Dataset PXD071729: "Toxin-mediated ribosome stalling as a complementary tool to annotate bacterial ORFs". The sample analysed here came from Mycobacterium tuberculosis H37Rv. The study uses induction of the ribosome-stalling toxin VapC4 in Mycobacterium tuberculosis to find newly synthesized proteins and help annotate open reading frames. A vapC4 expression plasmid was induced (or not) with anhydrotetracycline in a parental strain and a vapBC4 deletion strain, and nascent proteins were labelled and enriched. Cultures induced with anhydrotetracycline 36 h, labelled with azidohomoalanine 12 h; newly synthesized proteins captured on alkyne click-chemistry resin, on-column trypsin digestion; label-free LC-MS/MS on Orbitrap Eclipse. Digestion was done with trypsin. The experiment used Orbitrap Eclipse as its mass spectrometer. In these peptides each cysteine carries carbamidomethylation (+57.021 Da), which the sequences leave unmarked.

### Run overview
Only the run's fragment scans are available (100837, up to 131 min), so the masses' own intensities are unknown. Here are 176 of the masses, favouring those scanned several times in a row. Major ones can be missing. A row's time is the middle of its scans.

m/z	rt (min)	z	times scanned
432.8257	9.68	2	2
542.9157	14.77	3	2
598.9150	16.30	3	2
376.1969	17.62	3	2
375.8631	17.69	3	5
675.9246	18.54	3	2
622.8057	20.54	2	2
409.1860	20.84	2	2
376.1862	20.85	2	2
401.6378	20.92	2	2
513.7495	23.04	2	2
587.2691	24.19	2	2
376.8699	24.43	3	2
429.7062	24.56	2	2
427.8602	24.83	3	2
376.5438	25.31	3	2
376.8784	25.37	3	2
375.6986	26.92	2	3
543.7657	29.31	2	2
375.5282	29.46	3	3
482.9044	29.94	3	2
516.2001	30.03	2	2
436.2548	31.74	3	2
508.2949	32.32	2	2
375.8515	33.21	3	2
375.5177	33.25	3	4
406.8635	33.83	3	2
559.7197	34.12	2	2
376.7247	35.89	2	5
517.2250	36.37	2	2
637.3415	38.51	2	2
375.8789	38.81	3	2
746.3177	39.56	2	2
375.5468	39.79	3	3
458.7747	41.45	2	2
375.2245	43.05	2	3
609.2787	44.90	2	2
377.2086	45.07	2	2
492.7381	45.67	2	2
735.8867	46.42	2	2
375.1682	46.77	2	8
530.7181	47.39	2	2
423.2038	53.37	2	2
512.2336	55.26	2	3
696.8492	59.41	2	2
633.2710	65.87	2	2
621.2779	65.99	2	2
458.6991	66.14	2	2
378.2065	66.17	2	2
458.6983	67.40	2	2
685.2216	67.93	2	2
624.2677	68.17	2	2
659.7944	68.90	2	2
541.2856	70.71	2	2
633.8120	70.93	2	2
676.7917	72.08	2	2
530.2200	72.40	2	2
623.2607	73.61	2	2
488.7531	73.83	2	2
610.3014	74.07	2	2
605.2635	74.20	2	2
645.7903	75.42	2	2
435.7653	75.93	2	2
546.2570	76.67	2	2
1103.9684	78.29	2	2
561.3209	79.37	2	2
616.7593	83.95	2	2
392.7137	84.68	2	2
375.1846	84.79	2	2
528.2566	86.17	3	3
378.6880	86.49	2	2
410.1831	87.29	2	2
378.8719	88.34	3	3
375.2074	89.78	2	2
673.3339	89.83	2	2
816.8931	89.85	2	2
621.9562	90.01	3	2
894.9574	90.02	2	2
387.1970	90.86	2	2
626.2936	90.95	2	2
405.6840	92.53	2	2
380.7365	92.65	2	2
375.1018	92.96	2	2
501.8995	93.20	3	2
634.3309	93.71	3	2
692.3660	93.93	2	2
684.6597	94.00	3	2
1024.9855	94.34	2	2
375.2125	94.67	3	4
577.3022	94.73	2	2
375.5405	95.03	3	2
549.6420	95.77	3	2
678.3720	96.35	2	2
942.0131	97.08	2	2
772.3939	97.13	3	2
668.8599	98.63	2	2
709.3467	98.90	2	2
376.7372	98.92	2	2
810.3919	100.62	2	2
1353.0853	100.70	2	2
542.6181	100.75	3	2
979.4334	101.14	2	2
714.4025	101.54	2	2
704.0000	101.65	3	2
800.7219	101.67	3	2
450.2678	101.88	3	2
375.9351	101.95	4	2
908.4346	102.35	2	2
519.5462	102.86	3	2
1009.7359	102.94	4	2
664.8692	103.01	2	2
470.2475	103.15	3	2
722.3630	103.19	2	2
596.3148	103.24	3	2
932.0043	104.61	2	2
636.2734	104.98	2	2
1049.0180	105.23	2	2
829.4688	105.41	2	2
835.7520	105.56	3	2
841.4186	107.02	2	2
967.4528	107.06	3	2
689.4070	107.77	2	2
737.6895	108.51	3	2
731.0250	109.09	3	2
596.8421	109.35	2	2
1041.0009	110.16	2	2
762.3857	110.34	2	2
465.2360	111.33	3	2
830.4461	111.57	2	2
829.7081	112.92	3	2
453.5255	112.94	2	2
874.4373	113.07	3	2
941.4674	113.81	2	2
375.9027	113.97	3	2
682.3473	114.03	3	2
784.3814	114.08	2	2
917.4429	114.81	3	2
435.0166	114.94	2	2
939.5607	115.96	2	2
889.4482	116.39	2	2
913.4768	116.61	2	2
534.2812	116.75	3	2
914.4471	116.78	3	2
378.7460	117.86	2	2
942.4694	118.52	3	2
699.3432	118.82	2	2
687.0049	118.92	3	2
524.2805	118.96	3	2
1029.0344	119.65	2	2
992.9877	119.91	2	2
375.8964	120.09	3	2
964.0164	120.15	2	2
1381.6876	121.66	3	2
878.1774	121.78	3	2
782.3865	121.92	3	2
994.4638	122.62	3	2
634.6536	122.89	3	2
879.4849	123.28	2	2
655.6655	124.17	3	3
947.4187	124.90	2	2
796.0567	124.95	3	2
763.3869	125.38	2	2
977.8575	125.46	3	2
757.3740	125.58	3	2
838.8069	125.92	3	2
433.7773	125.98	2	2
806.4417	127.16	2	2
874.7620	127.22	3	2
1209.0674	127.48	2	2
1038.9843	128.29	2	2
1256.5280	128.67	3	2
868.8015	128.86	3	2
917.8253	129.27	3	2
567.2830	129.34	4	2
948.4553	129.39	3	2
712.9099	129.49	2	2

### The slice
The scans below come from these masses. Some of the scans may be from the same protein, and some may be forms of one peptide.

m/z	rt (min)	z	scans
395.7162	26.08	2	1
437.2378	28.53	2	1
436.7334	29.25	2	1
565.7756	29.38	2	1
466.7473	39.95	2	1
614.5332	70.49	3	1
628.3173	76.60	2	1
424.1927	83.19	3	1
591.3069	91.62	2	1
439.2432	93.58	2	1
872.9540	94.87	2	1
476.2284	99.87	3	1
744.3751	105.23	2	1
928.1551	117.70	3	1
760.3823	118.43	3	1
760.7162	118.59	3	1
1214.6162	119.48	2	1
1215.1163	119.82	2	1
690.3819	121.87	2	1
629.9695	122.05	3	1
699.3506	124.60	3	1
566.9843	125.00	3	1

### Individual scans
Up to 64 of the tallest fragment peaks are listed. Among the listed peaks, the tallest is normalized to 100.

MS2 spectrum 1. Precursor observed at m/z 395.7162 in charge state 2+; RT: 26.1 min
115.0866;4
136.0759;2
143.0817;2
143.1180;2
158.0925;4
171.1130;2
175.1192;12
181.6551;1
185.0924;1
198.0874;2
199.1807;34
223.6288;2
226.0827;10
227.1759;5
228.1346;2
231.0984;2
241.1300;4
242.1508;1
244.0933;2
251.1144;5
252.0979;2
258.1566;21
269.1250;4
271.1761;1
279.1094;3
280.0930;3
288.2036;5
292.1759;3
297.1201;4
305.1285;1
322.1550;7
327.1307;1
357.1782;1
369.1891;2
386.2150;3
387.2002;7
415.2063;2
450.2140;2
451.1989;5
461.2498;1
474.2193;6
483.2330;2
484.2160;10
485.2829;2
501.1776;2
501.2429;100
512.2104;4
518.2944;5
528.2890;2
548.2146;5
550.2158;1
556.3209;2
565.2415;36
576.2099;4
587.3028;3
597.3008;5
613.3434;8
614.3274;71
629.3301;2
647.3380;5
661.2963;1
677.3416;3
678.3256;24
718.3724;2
Interpretation: IGAVAM(ox)GR (highly likely)
Protein: OXPP cycle protein OpcA (opcA, O06813)
Interpreted peaks:
* 143.1180 = a2+
* 158.0925 = y1-NH3+
* 171.1130 = b2+
* 175.1192 = y1+
* 242.1508 = b3+
* 386.2150 = y4-CH4SO+
* 387.2002 = prec-NH3++
* 450.2140 = y4+
* 485.2829 = y5-CH4SO+
* 556.3209 = y6-CH4SO+
* 613.3434 = y7-CH4SO+
* 677.3416 = y7+

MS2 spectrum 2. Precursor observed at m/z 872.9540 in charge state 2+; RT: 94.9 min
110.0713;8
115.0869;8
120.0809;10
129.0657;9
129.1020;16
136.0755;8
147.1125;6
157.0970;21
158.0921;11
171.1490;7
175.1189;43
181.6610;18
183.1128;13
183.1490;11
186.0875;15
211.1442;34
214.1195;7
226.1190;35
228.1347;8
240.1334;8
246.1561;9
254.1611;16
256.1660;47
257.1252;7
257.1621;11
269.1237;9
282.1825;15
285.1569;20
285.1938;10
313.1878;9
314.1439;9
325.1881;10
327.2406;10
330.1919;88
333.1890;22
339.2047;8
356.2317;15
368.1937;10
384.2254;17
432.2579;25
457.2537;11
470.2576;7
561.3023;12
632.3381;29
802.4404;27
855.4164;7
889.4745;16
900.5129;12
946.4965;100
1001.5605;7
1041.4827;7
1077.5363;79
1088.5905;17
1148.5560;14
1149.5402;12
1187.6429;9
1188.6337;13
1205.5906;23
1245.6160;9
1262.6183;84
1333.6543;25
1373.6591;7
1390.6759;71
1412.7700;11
Interpretation: VGVVGAGQMGSGIAEVSAR (almost certain)
Protein: 3-hydroxybutyryl-CoA dehydrogenase (fadB2, P9WNP7)
Interpreted peaks:
* 129.0657 = int. GA
* 129.1020 = a2+
* 157.0970 = b2+
* 158.0921 = y1-NH3+
* 175.1189 = y1+
* 186.0875 = int. GQ
* 228.1347 = int. VGA
* 246.1561 = y2+
* 256.1660 = b3+
* 257.1252 = int. AGQ
* 285.1569 = int. VGAG
* 313.1878 = int. GVVG
* 314.1439 = int. GAGQ
* 333.1890 = y3+
* 432.2579 = y4+
* 561.3023 = y5+
* 632.3381 = y6+
* 802.4404 = y8+
* 889.4745 = y9+
* 946.4965 = y10+
* 1077.5363 = y11+
* 1205.5906 = y12+
* 1262.6183 = y13+
* 1333.6543 = y14+
* 1373.6591 = y15-NH3+
* 1390.6759 = y15+

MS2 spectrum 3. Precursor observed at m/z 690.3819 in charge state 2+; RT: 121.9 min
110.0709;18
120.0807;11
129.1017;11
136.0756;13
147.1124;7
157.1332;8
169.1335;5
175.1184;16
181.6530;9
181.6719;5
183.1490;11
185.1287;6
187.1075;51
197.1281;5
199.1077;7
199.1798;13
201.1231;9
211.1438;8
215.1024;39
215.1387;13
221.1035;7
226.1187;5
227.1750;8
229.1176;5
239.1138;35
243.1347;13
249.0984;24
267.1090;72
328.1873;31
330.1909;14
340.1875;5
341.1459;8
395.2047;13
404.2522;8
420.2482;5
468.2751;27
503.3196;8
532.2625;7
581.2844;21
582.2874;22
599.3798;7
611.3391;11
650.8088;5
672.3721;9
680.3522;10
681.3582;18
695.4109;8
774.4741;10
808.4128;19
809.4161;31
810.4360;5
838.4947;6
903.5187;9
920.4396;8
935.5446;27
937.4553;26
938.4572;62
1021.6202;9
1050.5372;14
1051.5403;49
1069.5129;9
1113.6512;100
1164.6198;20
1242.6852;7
Interpretation: HEPIESALVSGLK (almost certain)
Protein: OXPP cycle protein OpcA (opcA, O06813)
Interpreted peaks:
* 110.0709 = immonium H
* 129.1017 = y1-H2O+
* 147.1124 = y1+
* 239.1138 = a2+
* 249.0984 = b2-H2O+
* 267.1090 = b2+
* 340.1875 = int. EPI
* 404.2522 = y4+
* 503.3196 = y5+
* 599.3798 = y6-NH3+
* 611.3391 = int. PIESAL
* 774.4741 = y8+
* 903.5187 = y9+
* 1113.6512 = y11+
* 1242.6852 = y12+
Probably mixed in: DVLLEQVWGYR/2 at m/z 689.36, with y1+ 175.1184, b2+ 215.1024, b3+ 328.1873, y3+ 395.2047, y4+ 581.2844, y5+ 680.3522, y6+ 808.4128, y7+ 937.4553, y8+ 1050.5372

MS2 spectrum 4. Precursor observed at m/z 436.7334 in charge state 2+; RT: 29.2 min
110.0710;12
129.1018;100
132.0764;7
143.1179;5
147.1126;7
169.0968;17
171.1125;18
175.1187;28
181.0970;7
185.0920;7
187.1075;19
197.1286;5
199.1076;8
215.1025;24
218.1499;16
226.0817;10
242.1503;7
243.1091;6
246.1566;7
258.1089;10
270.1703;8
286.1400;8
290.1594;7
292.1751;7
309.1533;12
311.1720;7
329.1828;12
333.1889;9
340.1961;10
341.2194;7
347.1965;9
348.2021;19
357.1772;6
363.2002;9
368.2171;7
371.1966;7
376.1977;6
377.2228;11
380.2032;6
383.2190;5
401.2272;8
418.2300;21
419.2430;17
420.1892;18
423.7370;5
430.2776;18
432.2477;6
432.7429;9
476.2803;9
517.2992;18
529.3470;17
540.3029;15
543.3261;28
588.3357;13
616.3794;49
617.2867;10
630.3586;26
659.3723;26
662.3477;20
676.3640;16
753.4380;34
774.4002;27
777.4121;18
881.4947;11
Interpretation: NQSPLGTR (highly likely)
Protein: Probable transcriptional regulatory protein (Possibly TetR-family) (Rv0158, O53641)
Interpreted peaks:
* 175.1187 = y1+
* 226.0817 = b2-NH3+
* 243.1091 = b2+
* 333.1889 = y3+
* 371.1966 = y7-NH3++
* 543.3261 = y5+
* 630.3586 = y6+
Probably mixed in: TKPTQHSVAALR/3 at m/z 436.92, with y4+ 430.2776, y5+ 529.3470, y6+ 616.3794, y7+ 753.4380, y8+ 881.4947

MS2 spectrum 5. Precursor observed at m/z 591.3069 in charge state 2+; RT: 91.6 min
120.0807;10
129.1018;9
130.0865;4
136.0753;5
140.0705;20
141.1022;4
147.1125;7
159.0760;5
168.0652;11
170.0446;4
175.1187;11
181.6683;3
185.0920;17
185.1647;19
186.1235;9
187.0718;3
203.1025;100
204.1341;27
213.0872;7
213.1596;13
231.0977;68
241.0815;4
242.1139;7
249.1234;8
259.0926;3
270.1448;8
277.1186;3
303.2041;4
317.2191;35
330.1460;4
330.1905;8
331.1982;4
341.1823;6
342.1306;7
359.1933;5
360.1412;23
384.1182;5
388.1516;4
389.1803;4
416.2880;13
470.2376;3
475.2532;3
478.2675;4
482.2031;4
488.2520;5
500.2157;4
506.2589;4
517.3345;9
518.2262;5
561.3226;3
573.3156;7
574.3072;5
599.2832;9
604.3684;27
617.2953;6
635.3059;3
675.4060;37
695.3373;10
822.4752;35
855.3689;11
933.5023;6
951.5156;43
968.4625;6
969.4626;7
Interpretation: TEEFASTVLGK (almost certain)
Protein: 3-hydroxybutyryl-CoA dehydrogenase (fadB2, P9WNP7)
Interpreted peaks:
* 120.0807 = immonium F
* 129.1018 = y1-H2O+
* 130.0865 = y1-NH3+
* 147.1125 = y1+
* 159.0760 = int. AS
* 185.1647 = int. VL-CO
* 186.1235 = y2-H2O+
* 203.1025 = a2+
* 204.1341 = y2+
* 213.0872 = b2-H2O+
* 213.1596 = int. VL
* 231.0977 = b2+
* 241.0815 = int. EE-H2O
* 249.1234 = int. EF-CO
* 259.0926 = int. EE
* 277.1186 = int. EF
* 317.2191 = y3+
* 342.1306 = b3-H2O+
* 359.1933 = int. ASTV
* 360.1412 = b3+
* 416.2880 = y4+
* 517.3345 = y5+
* 604.3684 = y6+
* 675.4060 = y7+
* 822.4752 = y8+
* 933.5023 = y9-H2O+
* 951.5156 = y9+

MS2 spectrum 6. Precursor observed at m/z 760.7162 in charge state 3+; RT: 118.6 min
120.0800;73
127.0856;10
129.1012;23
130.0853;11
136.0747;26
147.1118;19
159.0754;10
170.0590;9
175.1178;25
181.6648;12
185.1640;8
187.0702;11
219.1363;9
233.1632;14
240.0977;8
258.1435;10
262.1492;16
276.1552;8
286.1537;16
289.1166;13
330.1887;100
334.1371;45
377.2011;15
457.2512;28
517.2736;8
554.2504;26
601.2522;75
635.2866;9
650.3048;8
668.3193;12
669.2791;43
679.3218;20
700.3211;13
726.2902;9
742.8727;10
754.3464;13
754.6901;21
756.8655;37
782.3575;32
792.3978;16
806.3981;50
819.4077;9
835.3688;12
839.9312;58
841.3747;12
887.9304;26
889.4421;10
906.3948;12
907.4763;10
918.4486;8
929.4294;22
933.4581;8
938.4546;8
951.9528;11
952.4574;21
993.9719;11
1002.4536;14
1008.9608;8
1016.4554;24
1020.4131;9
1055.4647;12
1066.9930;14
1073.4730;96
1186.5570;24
Interpretation: REEADVRNQAETLVYQTEK selected as M+1 (almost certain)
Protein: Chaperone protein DnaK (dnaK, P9WMJ9)
Interpreted peaks:
* 129.1012 = y1-H2O+
* 130.0853 = y1-NH3+
* 136.0747 = immonium Y
* 147.1118 = y1+
* 258.1435 = y2-H2O+
* 276.1552 = y2+
* 286.1537 = b2+
* 377.2011 = y3+
* 601.2522 = b5+
* 650.3048 = y5-H2O+
* 668.3193 = y5+
* 700.3211 = b6+
* 754.6901 = prec-NH3+++
* 756.8655 = b13++
* 806.3981 = b14++
* 839.9312 = y14++
* 887.9304 = b15++
* 951.9528 = b16++
* 952.4574 = b8-H2O+
* 993.9719 = b17-NH3++
* 1066.9930 = b18++

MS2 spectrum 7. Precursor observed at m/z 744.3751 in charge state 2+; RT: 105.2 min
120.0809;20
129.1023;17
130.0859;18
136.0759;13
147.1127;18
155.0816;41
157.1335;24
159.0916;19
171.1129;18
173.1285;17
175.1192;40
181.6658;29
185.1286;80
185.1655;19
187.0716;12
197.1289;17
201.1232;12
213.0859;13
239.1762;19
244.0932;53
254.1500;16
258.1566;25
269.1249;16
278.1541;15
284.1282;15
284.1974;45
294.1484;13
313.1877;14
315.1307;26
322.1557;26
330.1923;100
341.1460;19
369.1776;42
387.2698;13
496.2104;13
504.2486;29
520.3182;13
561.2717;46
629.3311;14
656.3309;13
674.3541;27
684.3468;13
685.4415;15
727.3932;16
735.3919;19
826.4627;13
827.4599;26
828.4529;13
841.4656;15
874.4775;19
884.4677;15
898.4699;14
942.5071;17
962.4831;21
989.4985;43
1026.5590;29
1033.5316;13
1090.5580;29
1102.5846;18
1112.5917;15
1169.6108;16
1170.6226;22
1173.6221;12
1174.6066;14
Interpretation: ADGAAIDSLLGPEMK (almost certain)
Protein: Carbamoyl phosphate synthase large chain (carB, P9WPK3)
Interpreted peaks:
* 129.1023 = y1-H2O+
* 130.0859 = y1-NH3+
* 147.1127 = y1+
* 187.0716 = b2+
* 244.0932 = b3+
* 278.1541 = y2+
* 284.1974 = int. LLG
* 313.1877 = int. GAAI
* 315.1307 = b4+
* 504.2486 = y4+
* 561.2717 = y5+
* 674.3541 = y6+
* 874.4775 = y8+
* 989.4985 = y9+
* 1102.5846 = y10+
* 1173.6221 = y11+

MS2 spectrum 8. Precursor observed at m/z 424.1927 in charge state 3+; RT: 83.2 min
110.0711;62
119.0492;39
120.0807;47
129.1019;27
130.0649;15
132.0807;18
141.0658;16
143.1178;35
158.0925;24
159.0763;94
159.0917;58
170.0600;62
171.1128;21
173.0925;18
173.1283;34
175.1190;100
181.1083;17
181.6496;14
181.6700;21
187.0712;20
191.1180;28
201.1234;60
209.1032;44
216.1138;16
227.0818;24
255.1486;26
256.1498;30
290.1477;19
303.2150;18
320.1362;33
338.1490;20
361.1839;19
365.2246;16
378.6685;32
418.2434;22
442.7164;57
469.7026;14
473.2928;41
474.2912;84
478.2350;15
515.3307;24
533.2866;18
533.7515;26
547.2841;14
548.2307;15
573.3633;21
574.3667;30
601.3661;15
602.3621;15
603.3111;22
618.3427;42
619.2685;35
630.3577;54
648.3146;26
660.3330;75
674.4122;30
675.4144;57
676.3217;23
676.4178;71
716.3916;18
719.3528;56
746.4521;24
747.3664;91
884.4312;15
Interpretation: DAEAHAEEDRK (almost certain)
Protein: Chaperone protein DnaK (dnaK, P9WMJ9)
Interpreted peaks:
* 110.0711 = immonium H
* 129.1019 = y1-H2O+
* 159.0763 = a2+
* 187.0712 = b2+
* 303.2150 = y2+
* 320.1362 = int. EAH-H2O
* 338.1490 = int. EAH
* 418.2434 = y3+
* 442.7164 = y7++
* 478.2350 = y8++
* 533.7515 = y9-H2O++
* 547.2841 = y4+
* 676.3217 = y5+
* 747.3664 = y6+
* 884.4312 = y7+

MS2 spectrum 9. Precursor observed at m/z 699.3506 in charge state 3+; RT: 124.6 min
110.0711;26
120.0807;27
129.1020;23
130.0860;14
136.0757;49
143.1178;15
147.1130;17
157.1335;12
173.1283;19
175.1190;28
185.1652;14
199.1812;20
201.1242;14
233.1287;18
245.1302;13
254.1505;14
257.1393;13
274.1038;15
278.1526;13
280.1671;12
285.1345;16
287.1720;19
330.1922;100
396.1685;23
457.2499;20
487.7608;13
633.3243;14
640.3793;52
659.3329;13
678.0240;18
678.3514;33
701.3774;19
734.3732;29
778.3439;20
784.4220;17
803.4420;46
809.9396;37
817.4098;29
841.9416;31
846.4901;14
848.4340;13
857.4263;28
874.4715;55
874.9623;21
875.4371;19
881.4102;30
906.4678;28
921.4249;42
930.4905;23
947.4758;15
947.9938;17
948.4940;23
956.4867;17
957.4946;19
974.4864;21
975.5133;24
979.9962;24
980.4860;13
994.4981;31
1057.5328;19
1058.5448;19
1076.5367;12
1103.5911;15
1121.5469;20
Interpretation: HFEPAQPGRPTM(ox)SAVDAIR (highly likely)
Protein: Carbamoyl phosphate synthase large chain (carB, P9WPK3)
Interpreted peaks:
* 110.0711 = immonium H
* 120.0807 = immonium F
* 175.1190 = y1+
* 257.1393 = a2+
* 285.1345 = b2+
* 287.1720 = y5++
* 396.1685 = b3-H2O+
* 809.9396 = y16-CH4SO++
* 841.9416 = y16++
* 906.4678 = y17++
* 947.9938 = y18-CH4SO++
* 948.4940 = y18-CH4SO++ isotope
* 979.9962 = y18++
* 1058.5448 = y10-H2O+
* 1076.5367 = y10+
Probably mixed in: SGEPFPYPVTVGYM(ox)YIMK/3 at m/z 699.00, with y1+ 147.1130, b3+ 274.1038, y2+ 278.1526, b7+ 778.3439, y7+ 921.4249, y9+ 1121.5469

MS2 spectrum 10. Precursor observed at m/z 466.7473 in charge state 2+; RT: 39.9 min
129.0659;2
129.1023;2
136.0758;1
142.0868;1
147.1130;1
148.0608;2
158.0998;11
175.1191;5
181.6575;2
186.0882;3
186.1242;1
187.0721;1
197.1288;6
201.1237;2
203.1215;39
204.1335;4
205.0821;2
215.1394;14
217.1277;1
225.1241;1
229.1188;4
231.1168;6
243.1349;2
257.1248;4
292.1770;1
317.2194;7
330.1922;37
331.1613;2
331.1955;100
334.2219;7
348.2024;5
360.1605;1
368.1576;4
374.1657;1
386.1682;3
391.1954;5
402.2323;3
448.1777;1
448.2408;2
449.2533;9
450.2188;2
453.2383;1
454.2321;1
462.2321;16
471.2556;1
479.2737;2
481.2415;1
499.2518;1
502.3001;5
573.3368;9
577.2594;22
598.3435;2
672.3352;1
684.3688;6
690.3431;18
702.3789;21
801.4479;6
Interpretation: MVEAGQLGK (almost certain)
Protein: 3-hydroxybutyryl-CoA dehydrogenase (fadB2, P9WNP7)
Interpreted peaks:
* 129.1023 = y1-H2O+
* 147.1130 = y1+
* 186.1242 = y2-H2O+
* 203.1215 = a2+
* 204.1335 = y2+
* 231.1168 = b2+
* 257.1248 = int. AGQ
* 317.2194 = y3+
* 360.1605 = b3+
* 386.1682 = int. EAGQ
* 502.3001 = y5+
* 573.3368 = y6+
* 684.3688 = y7-H2O+
* 702.3789 = y7+
* 801.4479 = y8+

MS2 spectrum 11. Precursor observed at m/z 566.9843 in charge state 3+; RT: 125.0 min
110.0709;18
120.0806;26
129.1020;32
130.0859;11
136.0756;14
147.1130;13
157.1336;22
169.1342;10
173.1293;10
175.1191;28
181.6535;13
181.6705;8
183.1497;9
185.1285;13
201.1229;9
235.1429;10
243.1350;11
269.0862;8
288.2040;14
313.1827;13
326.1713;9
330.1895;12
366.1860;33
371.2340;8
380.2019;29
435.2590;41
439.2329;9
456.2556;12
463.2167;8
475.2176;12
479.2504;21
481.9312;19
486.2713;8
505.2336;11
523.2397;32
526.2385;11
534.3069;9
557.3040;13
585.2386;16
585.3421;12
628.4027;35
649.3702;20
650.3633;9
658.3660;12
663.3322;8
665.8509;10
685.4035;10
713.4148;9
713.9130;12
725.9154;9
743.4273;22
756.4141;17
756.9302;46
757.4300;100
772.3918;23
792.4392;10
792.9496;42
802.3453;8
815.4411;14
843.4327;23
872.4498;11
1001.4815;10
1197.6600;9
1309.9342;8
Interpretation: RITDATNAIDPLSAIK (almost certain)
Protein: OXPP cycle protein OpcA (opcA, O06813)
Interpreted peaks:
* 129.1020 = y1-H2O+
* 130.0859 = y1-NH3+
* 147.1130 = y1+
* 201.1229 = y4-NH3++
* 371.2340 = b3+
* 486.2713 = b4+
* 557.3040 = b5+
* 628.4027 = y6+
* 743.4273 = y7+
* 772.3918 = b7+
* 815.4411 = a8+
* 843.4327 = b8+

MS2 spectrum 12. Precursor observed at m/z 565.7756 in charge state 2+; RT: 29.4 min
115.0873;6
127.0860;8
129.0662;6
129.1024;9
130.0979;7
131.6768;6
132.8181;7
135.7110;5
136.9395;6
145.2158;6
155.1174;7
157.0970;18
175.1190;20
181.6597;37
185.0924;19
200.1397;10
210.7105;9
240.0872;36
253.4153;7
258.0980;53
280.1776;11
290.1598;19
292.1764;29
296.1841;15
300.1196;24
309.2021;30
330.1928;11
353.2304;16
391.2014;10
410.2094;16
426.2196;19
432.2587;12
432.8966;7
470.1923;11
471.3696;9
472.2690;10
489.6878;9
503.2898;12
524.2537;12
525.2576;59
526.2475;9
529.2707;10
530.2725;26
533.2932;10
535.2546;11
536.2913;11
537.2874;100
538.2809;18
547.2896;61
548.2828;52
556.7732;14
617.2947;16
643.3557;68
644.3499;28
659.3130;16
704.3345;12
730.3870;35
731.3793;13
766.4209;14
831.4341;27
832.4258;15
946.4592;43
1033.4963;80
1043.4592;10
Interpretation: PSDTSPNGLSR (almost certain)
Protein: Probable transcriptional regulatory protein (Possibly TetR-family) (Rv0158, O53641)
Interpreted peaks:
* 157.0970 = a2+
* 175.1190 = y1+
* 185.0924 = b2+
* 300.1196 = b3+
* 432.2587 = y4+
* 470.1923 = b5-H2O+
* 529.2707 = y5-NH3+
* 556.7732 = prec-H2O++
* 643.3557 = y6+
* 730.3870 = y7+
* 831.4341 = y8+
* 946.4592 = y9+
* 1033.4963 = y10+

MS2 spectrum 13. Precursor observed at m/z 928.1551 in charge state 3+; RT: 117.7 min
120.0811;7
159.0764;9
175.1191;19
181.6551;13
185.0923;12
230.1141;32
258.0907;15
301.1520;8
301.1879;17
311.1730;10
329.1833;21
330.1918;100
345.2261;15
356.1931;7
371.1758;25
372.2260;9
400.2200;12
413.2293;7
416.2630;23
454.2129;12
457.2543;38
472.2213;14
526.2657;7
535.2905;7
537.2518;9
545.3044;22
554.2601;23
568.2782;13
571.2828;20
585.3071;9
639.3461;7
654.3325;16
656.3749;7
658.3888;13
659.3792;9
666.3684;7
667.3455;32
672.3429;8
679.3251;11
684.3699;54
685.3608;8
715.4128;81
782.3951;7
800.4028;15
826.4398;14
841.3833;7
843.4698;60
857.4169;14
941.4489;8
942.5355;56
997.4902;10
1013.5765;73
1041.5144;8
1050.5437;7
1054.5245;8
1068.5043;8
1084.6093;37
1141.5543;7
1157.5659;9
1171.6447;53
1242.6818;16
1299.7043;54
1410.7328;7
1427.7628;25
Interpretation: SAAVAGNIPCITTVQGASAAVQGIEAGIR (almost certain)
Protein: Carbamoyl phosphate synthase large chain (carB, P9WPK3)
Interpreted peaks:
* 159.0764 = b2+
* 175.1191 = y1+
* 230.1141 = b3+
* 258.0907 = int. PC
* 301.1520 = int. ASAA
* 301.1879 = a4+
* 311.1730 = b4-H2O+
* 329.1833 = b4+
* 345.2261 = y3+
* 356.1931 = int. AGNI
* 371.1758 = int. IPC
* 372.2260 = a5+
* 400.2200 = b5+
* 413.2293 = y8-H2O++
* 416.2630 = y4+
* 472.2213 = int. PCIT
* 545.3044 = y5+
* 554.2601 = b7-NH3+
* 571.2828 = b7+
* 656.3749 = a8+
* 658.3888 = y6+
* 667.3455 = b8-NH3+
* 672.3429 = int. PCITTV
* 684.3699 = b8+
* 715.4128 = y7+
* 826.4398 = y8-NH3+
* 843.4698 = y8+
* 941.4489 = b10+
* 942.5355 = y9+
* 1013.5765 = y10+
* 1084.6093 = y11+
* 1171.6447 = y12+
* 1242.6818 = y13+
* 1299.7043 = y14+
* 1410.7328 = y15-NH3+
* 1427.7628 = y15+

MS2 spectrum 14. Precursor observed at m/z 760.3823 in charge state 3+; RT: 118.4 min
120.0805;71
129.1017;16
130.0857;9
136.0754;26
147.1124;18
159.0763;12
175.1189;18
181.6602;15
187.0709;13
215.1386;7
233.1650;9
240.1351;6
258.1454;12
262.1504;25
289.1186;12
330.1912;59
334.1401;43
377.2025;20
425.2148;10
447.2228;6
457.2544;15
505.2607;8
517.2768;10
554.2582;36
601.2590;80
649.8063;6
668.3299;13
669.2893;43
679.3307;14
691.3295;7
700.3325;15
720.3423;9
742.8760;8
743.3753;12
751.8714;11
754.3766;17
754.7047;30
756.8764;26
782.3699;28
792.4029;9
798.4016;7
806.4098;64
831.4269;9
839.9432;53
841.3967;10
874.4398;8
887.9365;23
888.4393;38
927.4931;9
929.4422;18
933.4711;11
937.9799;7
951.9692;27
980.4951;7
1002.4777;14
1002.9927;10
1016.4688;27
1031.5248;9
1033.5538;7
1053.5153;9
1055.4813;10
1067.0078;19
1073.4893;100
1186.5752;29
Interpretation: REEADVRNQAETLVYQTEK (almost certain)
Protein: Chaperone protein DnaK (dnaK, P9WMJ9)
Interpreted peaks:
* 129.1017 = y1-H2O+
* 130.0857 = y1-NH3+
* 136.0754 = immonium Y
* 147.1124 = y1+
* 159.0763 = int. AD-CO
* 187.0709 = int. AD
* 215.1386 = int. TL
* 258.1454 = y2-H2O+
* 377.2025 = y3+
* 505.2607 = y4+
* 601.2590 = b5+
* 649.8063 = b11++
* 668.3299 = y5+
* 691.3295 = b12-H2O++
* 700.3325 = b6+
* 754.3766 = prec-H2O+++
* 754.7047 = prec-NH3+++
* 756.8764 = b13++
* 806.4098 = b14++
* 831.4269 = y14-NH3++
* 839.9432 = y14++
* 887.9365 = b15++
* 888.4393 = y15-H2O++
* 951.9692 = b16++
* 1002.4777 = b17++
* 1053.5153 = y18-NH3++
* 1067.0078 = b18++

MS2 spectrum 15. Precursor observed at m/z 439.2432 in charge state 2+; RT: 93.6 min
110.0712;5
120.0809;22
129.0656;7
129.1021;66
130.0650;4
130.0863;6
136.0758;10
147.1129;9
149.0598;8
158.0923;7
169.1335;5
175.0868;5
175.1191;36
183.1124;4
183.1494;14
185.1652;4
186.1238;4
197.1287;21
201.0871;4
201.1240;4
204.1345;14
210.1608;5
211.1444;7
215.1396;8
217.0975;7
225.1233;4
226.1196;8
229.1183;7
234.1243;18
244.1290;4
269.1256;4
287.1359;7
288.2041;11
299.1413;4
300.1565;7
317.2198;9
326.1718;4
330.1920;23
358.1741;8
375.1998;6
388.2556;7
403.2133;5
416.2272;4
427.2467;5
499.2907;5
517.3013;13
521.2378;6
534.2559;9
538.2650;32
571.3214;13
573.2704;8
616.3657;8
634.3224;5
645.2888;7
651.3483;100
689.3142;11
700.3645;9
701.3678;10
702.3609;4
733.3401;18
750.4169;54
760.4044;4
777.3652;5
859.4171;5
Interpretation: NFVEALGK (highly likely)
Protein: Carbamoyl phosphate synthase large chain (carB, P9WPK3)
Interpreted peaks:
* 120.0809 = immonium F
* 129.1021 = y1-H2O+
* 130.0863 = y1-NH3+
* 147.1129 = y1+
* 186.1238 = y2-H2O+
* 204.1345 = y2+
* 234.1243 = a2+
* 317.2198 = y3+
* 388.2556 = y4+
* 499.2907 = y5-H2O+
* 517.3013 = y5+
* 616.3657 = y6+
Probably mixed in: KVIYAER/2 at m/z 439.76, with y1+ 175.1191, y3+ 375.1998, y4+ 538.2650, y5+ 651.3483, y6+ 750.4169

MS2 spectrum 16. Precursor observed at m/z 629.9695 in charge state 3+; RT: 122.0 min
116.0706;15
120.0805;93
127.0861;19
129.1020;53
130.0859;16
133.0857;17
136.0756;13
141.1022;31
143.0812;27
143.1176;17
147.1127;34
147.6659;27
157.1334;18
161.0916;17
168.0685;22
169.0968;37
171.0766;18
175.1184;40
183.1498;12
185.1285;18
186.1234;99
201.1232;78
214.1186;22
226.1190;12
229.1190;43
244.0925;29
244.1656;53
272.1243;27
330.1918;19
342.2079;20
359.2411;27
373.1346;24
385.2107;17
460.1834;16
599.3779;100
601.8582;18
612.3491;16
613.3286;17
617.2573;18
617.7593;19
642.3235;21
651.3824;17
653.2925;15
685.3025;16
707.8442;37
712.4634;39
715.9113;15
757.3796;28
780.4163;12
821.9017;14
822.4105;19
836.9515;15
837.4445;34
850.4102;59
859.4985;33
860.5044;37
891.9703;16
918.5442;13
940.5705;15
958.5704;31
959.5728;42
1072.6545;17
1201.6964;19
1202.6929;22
Interpretation: STGEVMGIDRDFGSAFAK (highly likely)
Protein: Carbamoyl phosphate synthase large chain (carB, P9WPK3)
Interpreted peaks:
* 120.0805 = immonium F
* 129.1020 = y1-H2O+
* 130.0859 = y1-NH3+
* 147.1127 = y1+
* 161.0916 = a2+
* 171.0766 = b2-H2O+
* 201.1232 = y2-NH3+
* 642.3235 = y12++
* 707.8442 = y13++
* 757.3796 = y14++
* 821.9017 = y15++
* 822.4105 = y15++ isotope
* 850.4102 = y16++

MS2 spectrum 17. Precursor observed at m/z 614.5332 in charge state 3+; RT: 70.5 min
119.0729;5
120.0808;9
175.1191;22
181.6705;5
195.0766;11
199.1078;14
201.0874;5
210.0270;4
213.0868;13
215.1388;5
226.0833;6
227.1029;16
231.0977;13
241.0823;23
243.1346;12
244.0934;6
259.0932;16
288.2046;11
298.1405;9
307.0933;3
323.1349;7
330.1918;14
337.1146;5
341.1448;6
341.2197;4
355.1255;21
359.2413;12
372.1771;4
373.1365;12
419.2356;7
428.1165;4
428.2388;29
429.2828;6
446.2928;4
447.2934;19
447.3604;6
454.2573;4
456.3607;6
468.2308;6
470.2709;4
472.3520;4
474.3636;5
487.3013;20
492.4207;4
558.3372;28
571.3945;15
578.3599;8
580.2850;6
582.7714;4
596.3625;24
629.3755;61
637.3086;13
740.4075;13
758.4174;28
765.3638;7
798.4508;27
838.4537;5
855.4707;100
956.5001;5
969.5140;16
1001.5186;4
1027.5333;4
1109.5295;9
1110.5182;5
Interpretation: unknown

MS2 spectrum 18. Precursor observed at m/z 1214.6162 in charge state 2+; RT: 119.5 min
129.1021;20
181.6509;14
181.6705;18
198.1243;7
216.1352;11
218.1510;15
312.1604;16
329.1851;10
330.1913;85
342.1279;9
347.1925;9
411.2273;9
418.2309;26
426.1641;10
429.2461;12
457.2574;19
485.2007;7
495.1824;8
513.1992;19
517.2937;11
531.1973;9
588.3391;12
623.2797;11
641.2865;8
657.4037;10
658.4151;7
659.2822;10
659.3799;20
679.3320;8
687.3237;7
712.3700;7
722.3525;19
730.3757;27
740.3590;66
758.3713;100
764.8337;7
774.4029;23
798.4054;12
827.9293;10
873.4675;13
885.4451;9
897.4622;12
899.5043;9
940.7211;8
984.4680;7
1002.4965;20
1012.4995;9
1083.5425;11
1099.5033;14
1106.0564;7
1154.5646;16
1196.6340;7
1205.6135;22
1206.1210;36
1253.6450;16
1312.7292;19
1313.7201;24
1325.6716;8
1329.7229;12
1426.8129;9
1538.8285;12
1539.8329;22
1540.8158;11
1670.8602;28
Interpretation: EAEGGSKVPEDTLNKVDAAVAEAK (almost certain)
Protein: Chaperone protein DnaK (dnaK, P9WMJ9)
Interpreted peaks:
* 129.1021 = y1-H2O+
* 198.1243 = int. SK-H2O
* 216.1352 = int. SK
* 218.1510 = y2+
* 329.1851 = y3-H2O+
* 347.1925 = y3+
* 418.2309 = y4+
* 426.1641 = b5-H2O+
* 513.1992 = b6-H2O+
* 517.2937 = y5+
* 531.1973 = b6+
* 588.3391 = y6+
* 641.2865 = b7-H2O+
* 659.3799 = y7+
* 730.3757 = a8+
* 740.3590 = b8-H2O+
* 758.3713 = b8+
* 774.4029 = y8+
* 827.9293 = b16++
* 873.4675 = y9+
* 885.4451 = b17++
* 984.4680 = b10+
* 1099.5033 = b11+
* 1106.0564 = b22++
* 1205.6135 = prec-H2O++
* 1206.1210 = prec-NH3++
* 1312.7292 = y13-NH3+
* 1329.7229 = y13+
* 1670.8602 = y16+

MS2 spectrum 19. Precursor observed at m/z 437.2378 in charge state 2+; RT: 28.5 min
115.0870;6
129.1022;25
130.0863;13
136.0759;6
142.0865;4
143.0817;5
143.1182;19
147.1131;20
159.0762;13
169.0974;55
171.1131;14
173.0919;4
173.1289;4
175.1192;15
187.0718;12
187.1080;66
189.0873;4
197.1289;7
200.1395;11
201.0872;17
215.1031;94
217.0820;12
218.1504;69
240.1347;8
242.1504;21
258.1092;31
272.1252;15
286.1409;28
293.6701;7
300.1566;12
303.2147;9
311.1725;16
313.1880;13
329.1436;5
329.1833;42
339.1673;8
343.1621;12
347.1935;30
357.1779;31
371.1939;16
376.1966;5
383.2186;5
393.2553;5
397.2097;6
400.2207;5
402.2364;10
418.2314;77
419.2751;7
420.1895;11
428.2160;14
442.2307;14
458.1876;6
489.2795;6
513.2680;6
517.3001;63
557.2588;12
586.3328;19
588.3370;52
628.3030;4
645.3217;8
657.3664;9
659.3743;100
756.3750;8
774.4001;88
Relative to scan 18, the neutral mass is about 1554.76 Da lighter. The peaks in common include scan 18's y2+, y3+, y4+, y5+, y6+, y7+ and y8+.
Interpretation: VDAAVAEAK (almost certain)
Protein: Chaperone protein DnaK (dnaK, P9WMJ9)
Interpreted peaks:
* 115.0870 = int. AA-CO
* 129.1022 = y1-H2O+
* 130.0863 = y1-NH3+
* 143.0817 = int. AA
* 143.1182 = int. AV-CO
* 147.1131 = y1+
* 159.0762 = int. DA-CO
* 171.1131 = int. AV
* 173.0919 = int. AE-CO
* 187.0718 = int. DA
* 187.1080 = a2+
* 200.1395 = y2-H2O+
* 201.0872 = int. AE
* 215.1031 = b2+
* 218.1504 = y2+
* 242.1504 = int. AAV
* 258.1092 = int. DAA
* 272.1252 = int. AEA
* 286.1409 = b3+
* 300.1566 = int. VAE
* 313.1880 = int. AAVA
* 329.1833 = y3-H2O+
* 339.1673 = b4-H2O+
* 347.1935 = y3+
* 357.1779 = b4+
* 371.1939 = int. AVAE
* 400.2207 = y4-H2O+
* 418.2314 = y4+
* 517.3001 = y5+
* 588.3370 = y6+
* 659.3743 = y7+
* 774.4001 = y8+

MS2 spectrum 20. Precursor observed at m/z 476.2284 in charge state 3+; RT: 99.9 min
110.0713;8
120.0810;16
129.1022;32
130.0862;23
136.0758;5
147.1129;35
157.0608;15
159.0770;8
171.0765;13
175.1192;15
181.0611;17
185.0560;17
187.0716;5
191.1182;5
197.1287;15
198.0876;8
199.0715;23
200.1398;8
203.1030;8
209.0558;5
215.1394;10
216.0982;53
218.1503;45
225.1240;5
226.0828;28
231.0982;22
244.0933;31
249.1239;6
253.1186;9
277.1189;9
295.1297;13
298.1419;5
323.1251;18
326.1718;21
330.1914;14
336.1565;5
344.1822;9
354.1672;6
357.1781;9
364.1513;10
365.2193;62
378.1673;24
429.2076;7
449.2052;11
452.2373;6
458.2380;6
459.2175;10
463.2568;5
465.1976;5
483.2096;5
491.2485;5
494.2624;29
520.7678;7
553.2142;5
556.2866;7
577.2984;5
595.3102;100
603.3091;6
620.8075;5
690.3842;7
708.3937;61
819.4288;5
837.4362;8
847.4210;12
Compared with scan 8, the neutral mass is about 156.11 Da heavier. Shared peaks include scan 8's b2+. Moved by the same mass, divided by the ion's charge: scan 8's y7++ to 520.7678 (y8++ here), y8++ to 556.2866 (y9++ here).
Interpretation: DAEAHAEEDRKR (highly likely)
Protein: Chaperone protein DnaK (dnaK, P9WMJ9)
Interpreted peaks:
* 110.0713 = immonium H
* 159.0770 = a2+
* 175.1192 = y1+
* 187.0716 = b2+
* 452.2373 = y7++
* 520.7678 = y8++
* 556.2866 = y9++
* 620.8075 = y10++

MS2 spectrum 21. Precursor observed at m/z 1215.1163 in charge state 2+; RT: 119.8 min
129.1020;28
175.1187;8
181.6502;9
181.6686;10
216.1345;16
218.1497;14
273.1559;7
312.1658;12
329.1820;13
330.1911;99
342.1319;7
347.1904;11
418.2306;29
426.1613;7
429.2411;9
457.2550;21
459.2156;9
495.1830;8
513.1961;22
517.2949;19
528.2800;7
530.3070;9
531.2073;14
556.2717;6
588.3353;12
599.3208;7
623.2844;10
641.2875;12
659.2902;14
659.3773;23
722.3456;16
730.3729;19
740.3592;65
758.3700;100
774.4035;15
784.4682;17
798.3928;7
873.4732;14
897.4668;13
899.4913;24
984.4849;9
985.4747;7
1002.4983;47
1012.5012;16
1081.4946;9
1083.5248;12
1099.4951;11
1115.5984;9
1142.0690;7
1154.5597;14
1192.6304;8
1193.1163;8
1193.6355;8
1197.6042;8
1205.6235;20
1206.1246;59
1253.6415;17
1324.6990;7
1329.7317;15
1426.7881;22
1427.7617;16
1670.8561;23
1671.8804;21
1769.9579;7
Interpretation: EAEGGSKVPEDTLNKVDAAVAEAK selected as M+1 (almost certain)
Protein: Chaperone protein DnaK (dnaK, P9WMJ9)
Interpreted peaks:
* 129.1020 = y1-H2O+
* 216.1345 = int. SK
* 218.1497 = y2+
* 273.1559 = int. GSK
* 329.1820 = y3-H2O+
* 342.1319 = int. PED
* 347.1904 = y3+
* 418.2306 = y4+
* 426.1613 = b5-H2O+
* 513.1961 = b6-H2O+
* 517.2949 = y5+
* 531.2073 = b6+
* 588.3353 = y6+
* 641.2875 = b7-H2O+
* 659.2902 = b7+
* 659.3773 = y7+
* 730.3729 = a8+
* 740.3592 = b8-H2O+
* 758.3700 = b8+
* 774.4035 = y8+
* 873.4732 = y9+
* 1081.4946 = b11-H2O+
* 1099.4951 = b11+
* 1115.5984 = y11+
* 1205.6235 = prec-H2O++
* 1206.1246 = prec-H2O++ isotope
* 1329.7317 = y13+
* 1427.7617 = y14-NH3+
* 1670.8561 = y16+
* 1769.9579 = y17+

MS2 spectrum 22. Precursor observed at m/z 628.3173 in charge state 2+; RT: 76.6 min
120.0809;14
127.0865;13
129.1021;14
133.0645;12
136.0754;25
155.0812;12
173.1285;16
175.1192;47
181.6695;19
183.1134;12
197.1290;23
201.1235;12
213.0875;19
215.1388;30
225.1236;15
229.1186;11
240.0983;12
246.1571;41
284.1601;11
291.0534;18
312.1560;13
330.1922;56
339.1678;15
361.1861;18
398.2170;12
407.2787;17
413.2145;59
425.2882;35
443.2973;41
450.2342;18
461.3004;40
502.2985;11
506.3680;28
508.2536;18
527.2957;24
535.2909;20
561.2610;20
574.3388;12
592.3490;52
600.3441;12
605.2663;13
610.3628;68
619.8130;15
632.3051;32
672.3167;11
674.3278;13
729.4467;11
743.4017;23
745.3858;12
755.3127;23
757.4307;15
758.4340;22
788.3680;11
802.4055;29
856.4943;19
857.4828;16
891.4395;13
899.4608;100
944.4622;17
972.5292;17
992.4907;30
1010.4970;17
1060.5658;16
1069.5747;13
Interpretation: ELNPGLAEADAR (almost certain)
Protein: Probable transcriptional regulatory protein (Probably TetR-family) (Rv2506, O06169)
Interpreted peaks:
* 175.1192 = y1+
* 215.1388 = a2+
* 225.1236 = b2-H2O+
* 246.1571 = y2+
* 339.1678 = b3-H2O+
* 361.1861 = y3+
* 450.2342 = y9++
* 561.2610 = y5+
* 619.8130 = prec-NH3++
* 632.3051 = y6+
* 745.3858 = y7+
* 802.4055 = y8+
* 899.4608 = y9+
* 1010.4970 = b10+

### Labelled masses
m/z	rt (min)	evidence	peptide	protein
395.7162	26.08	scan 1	IGAVAM(ox)GR	opcA
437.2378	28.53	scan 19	VDAAVAEAK	dnaK
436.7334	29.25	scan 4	NQSPLGTR	Probable transcriptional regulatory protein (Possibly TetR-family) (O53641)
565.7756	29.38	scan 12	PSDTSPNGLSR	Probable transcriptional regulatory protein (Possibly TetR-family) (O53641)
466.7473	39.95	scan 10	MVEAGQLGK	fadB2
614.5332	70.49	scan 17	no label	-
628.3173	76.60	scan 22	ELNPGLAEADAR	Probable transcriptional regulatory protein (Probably TetR-family) (O06169)
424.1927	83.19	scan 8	DAEAHAEEDRK	dnaK
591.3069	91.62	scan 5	TEEFASTVLGK	fadB2
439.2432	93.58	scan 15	NFVEALGK	carB
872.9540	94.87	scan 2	VGVVGAGQMGSGIAEVSAR	fadB2
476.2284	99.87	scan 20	DAEAHAEEDRKR	dnaK
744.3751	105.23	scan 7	ADGAAIDSLLGPEMK	carB
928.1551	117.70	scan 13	SAAVAGNIPCITTVQGASAAVQGIEAGIR	carB
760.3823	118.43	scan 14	REEADVRNQAETLVYQTEK	dnaK
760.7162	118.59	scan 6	REEADVRNQAETLVYQTEK selected as M+1	dnaK
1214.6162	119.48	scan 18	EAEGGSKVPEDTLNKVDAAVAEAK	dnaK
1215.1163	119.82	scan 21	EAEGGSKVPEDTLNKVDAAVAEAK selected as M+1	dnaK
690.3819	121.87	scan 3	HEPIESALVSGLK	opcA
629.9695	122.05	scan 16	STGEVMGIDRDFGSAFAK	carB
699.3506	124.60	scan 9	HFEPAQPGRPTM(ox)SAVDAIR	carB
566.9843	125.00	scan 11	RITDATNAIDPLSAIK	opcA

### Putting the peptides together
- Scans 1, 3 and 11: 3 peptides of OXPP cycle protein OpcA (opcA, O06813). These scans cover residues 24-31, 144-159 and 193-205 of its 303 residues.
- Scans 2, 5 and 10: 3 peptides of 3-hydroxybutyryl-CoA dehydrogenase (fadB2, P9WNP7). These scans cover residues 8-26, 170-180 and 269-277 of its 286 residues.
- Scans 4 and 12: 2 peptides of Probable transcriptional regulatory protein (Possibly TetR-family) (Rv0158, O53641). These scans cover residues 2-12 and 204-211 of its 214 residues.
- Scans 6, 8, 14, 18, 19, 20 and 21: 5 peptides of Chaperone protein DnaK (dnaK, P9WMJ9). These scans cover residues 492-522 and 529-552 of its 625 residues.
- Scans 7, 9, 13, 15 and 16: 5 peptides of Carbamoyl phosphate synthase large chain (carB, P9WPK3). These scans cover residues 394-401, 927-959, 1023-1041 and 1067-1095 of its 1115 residues.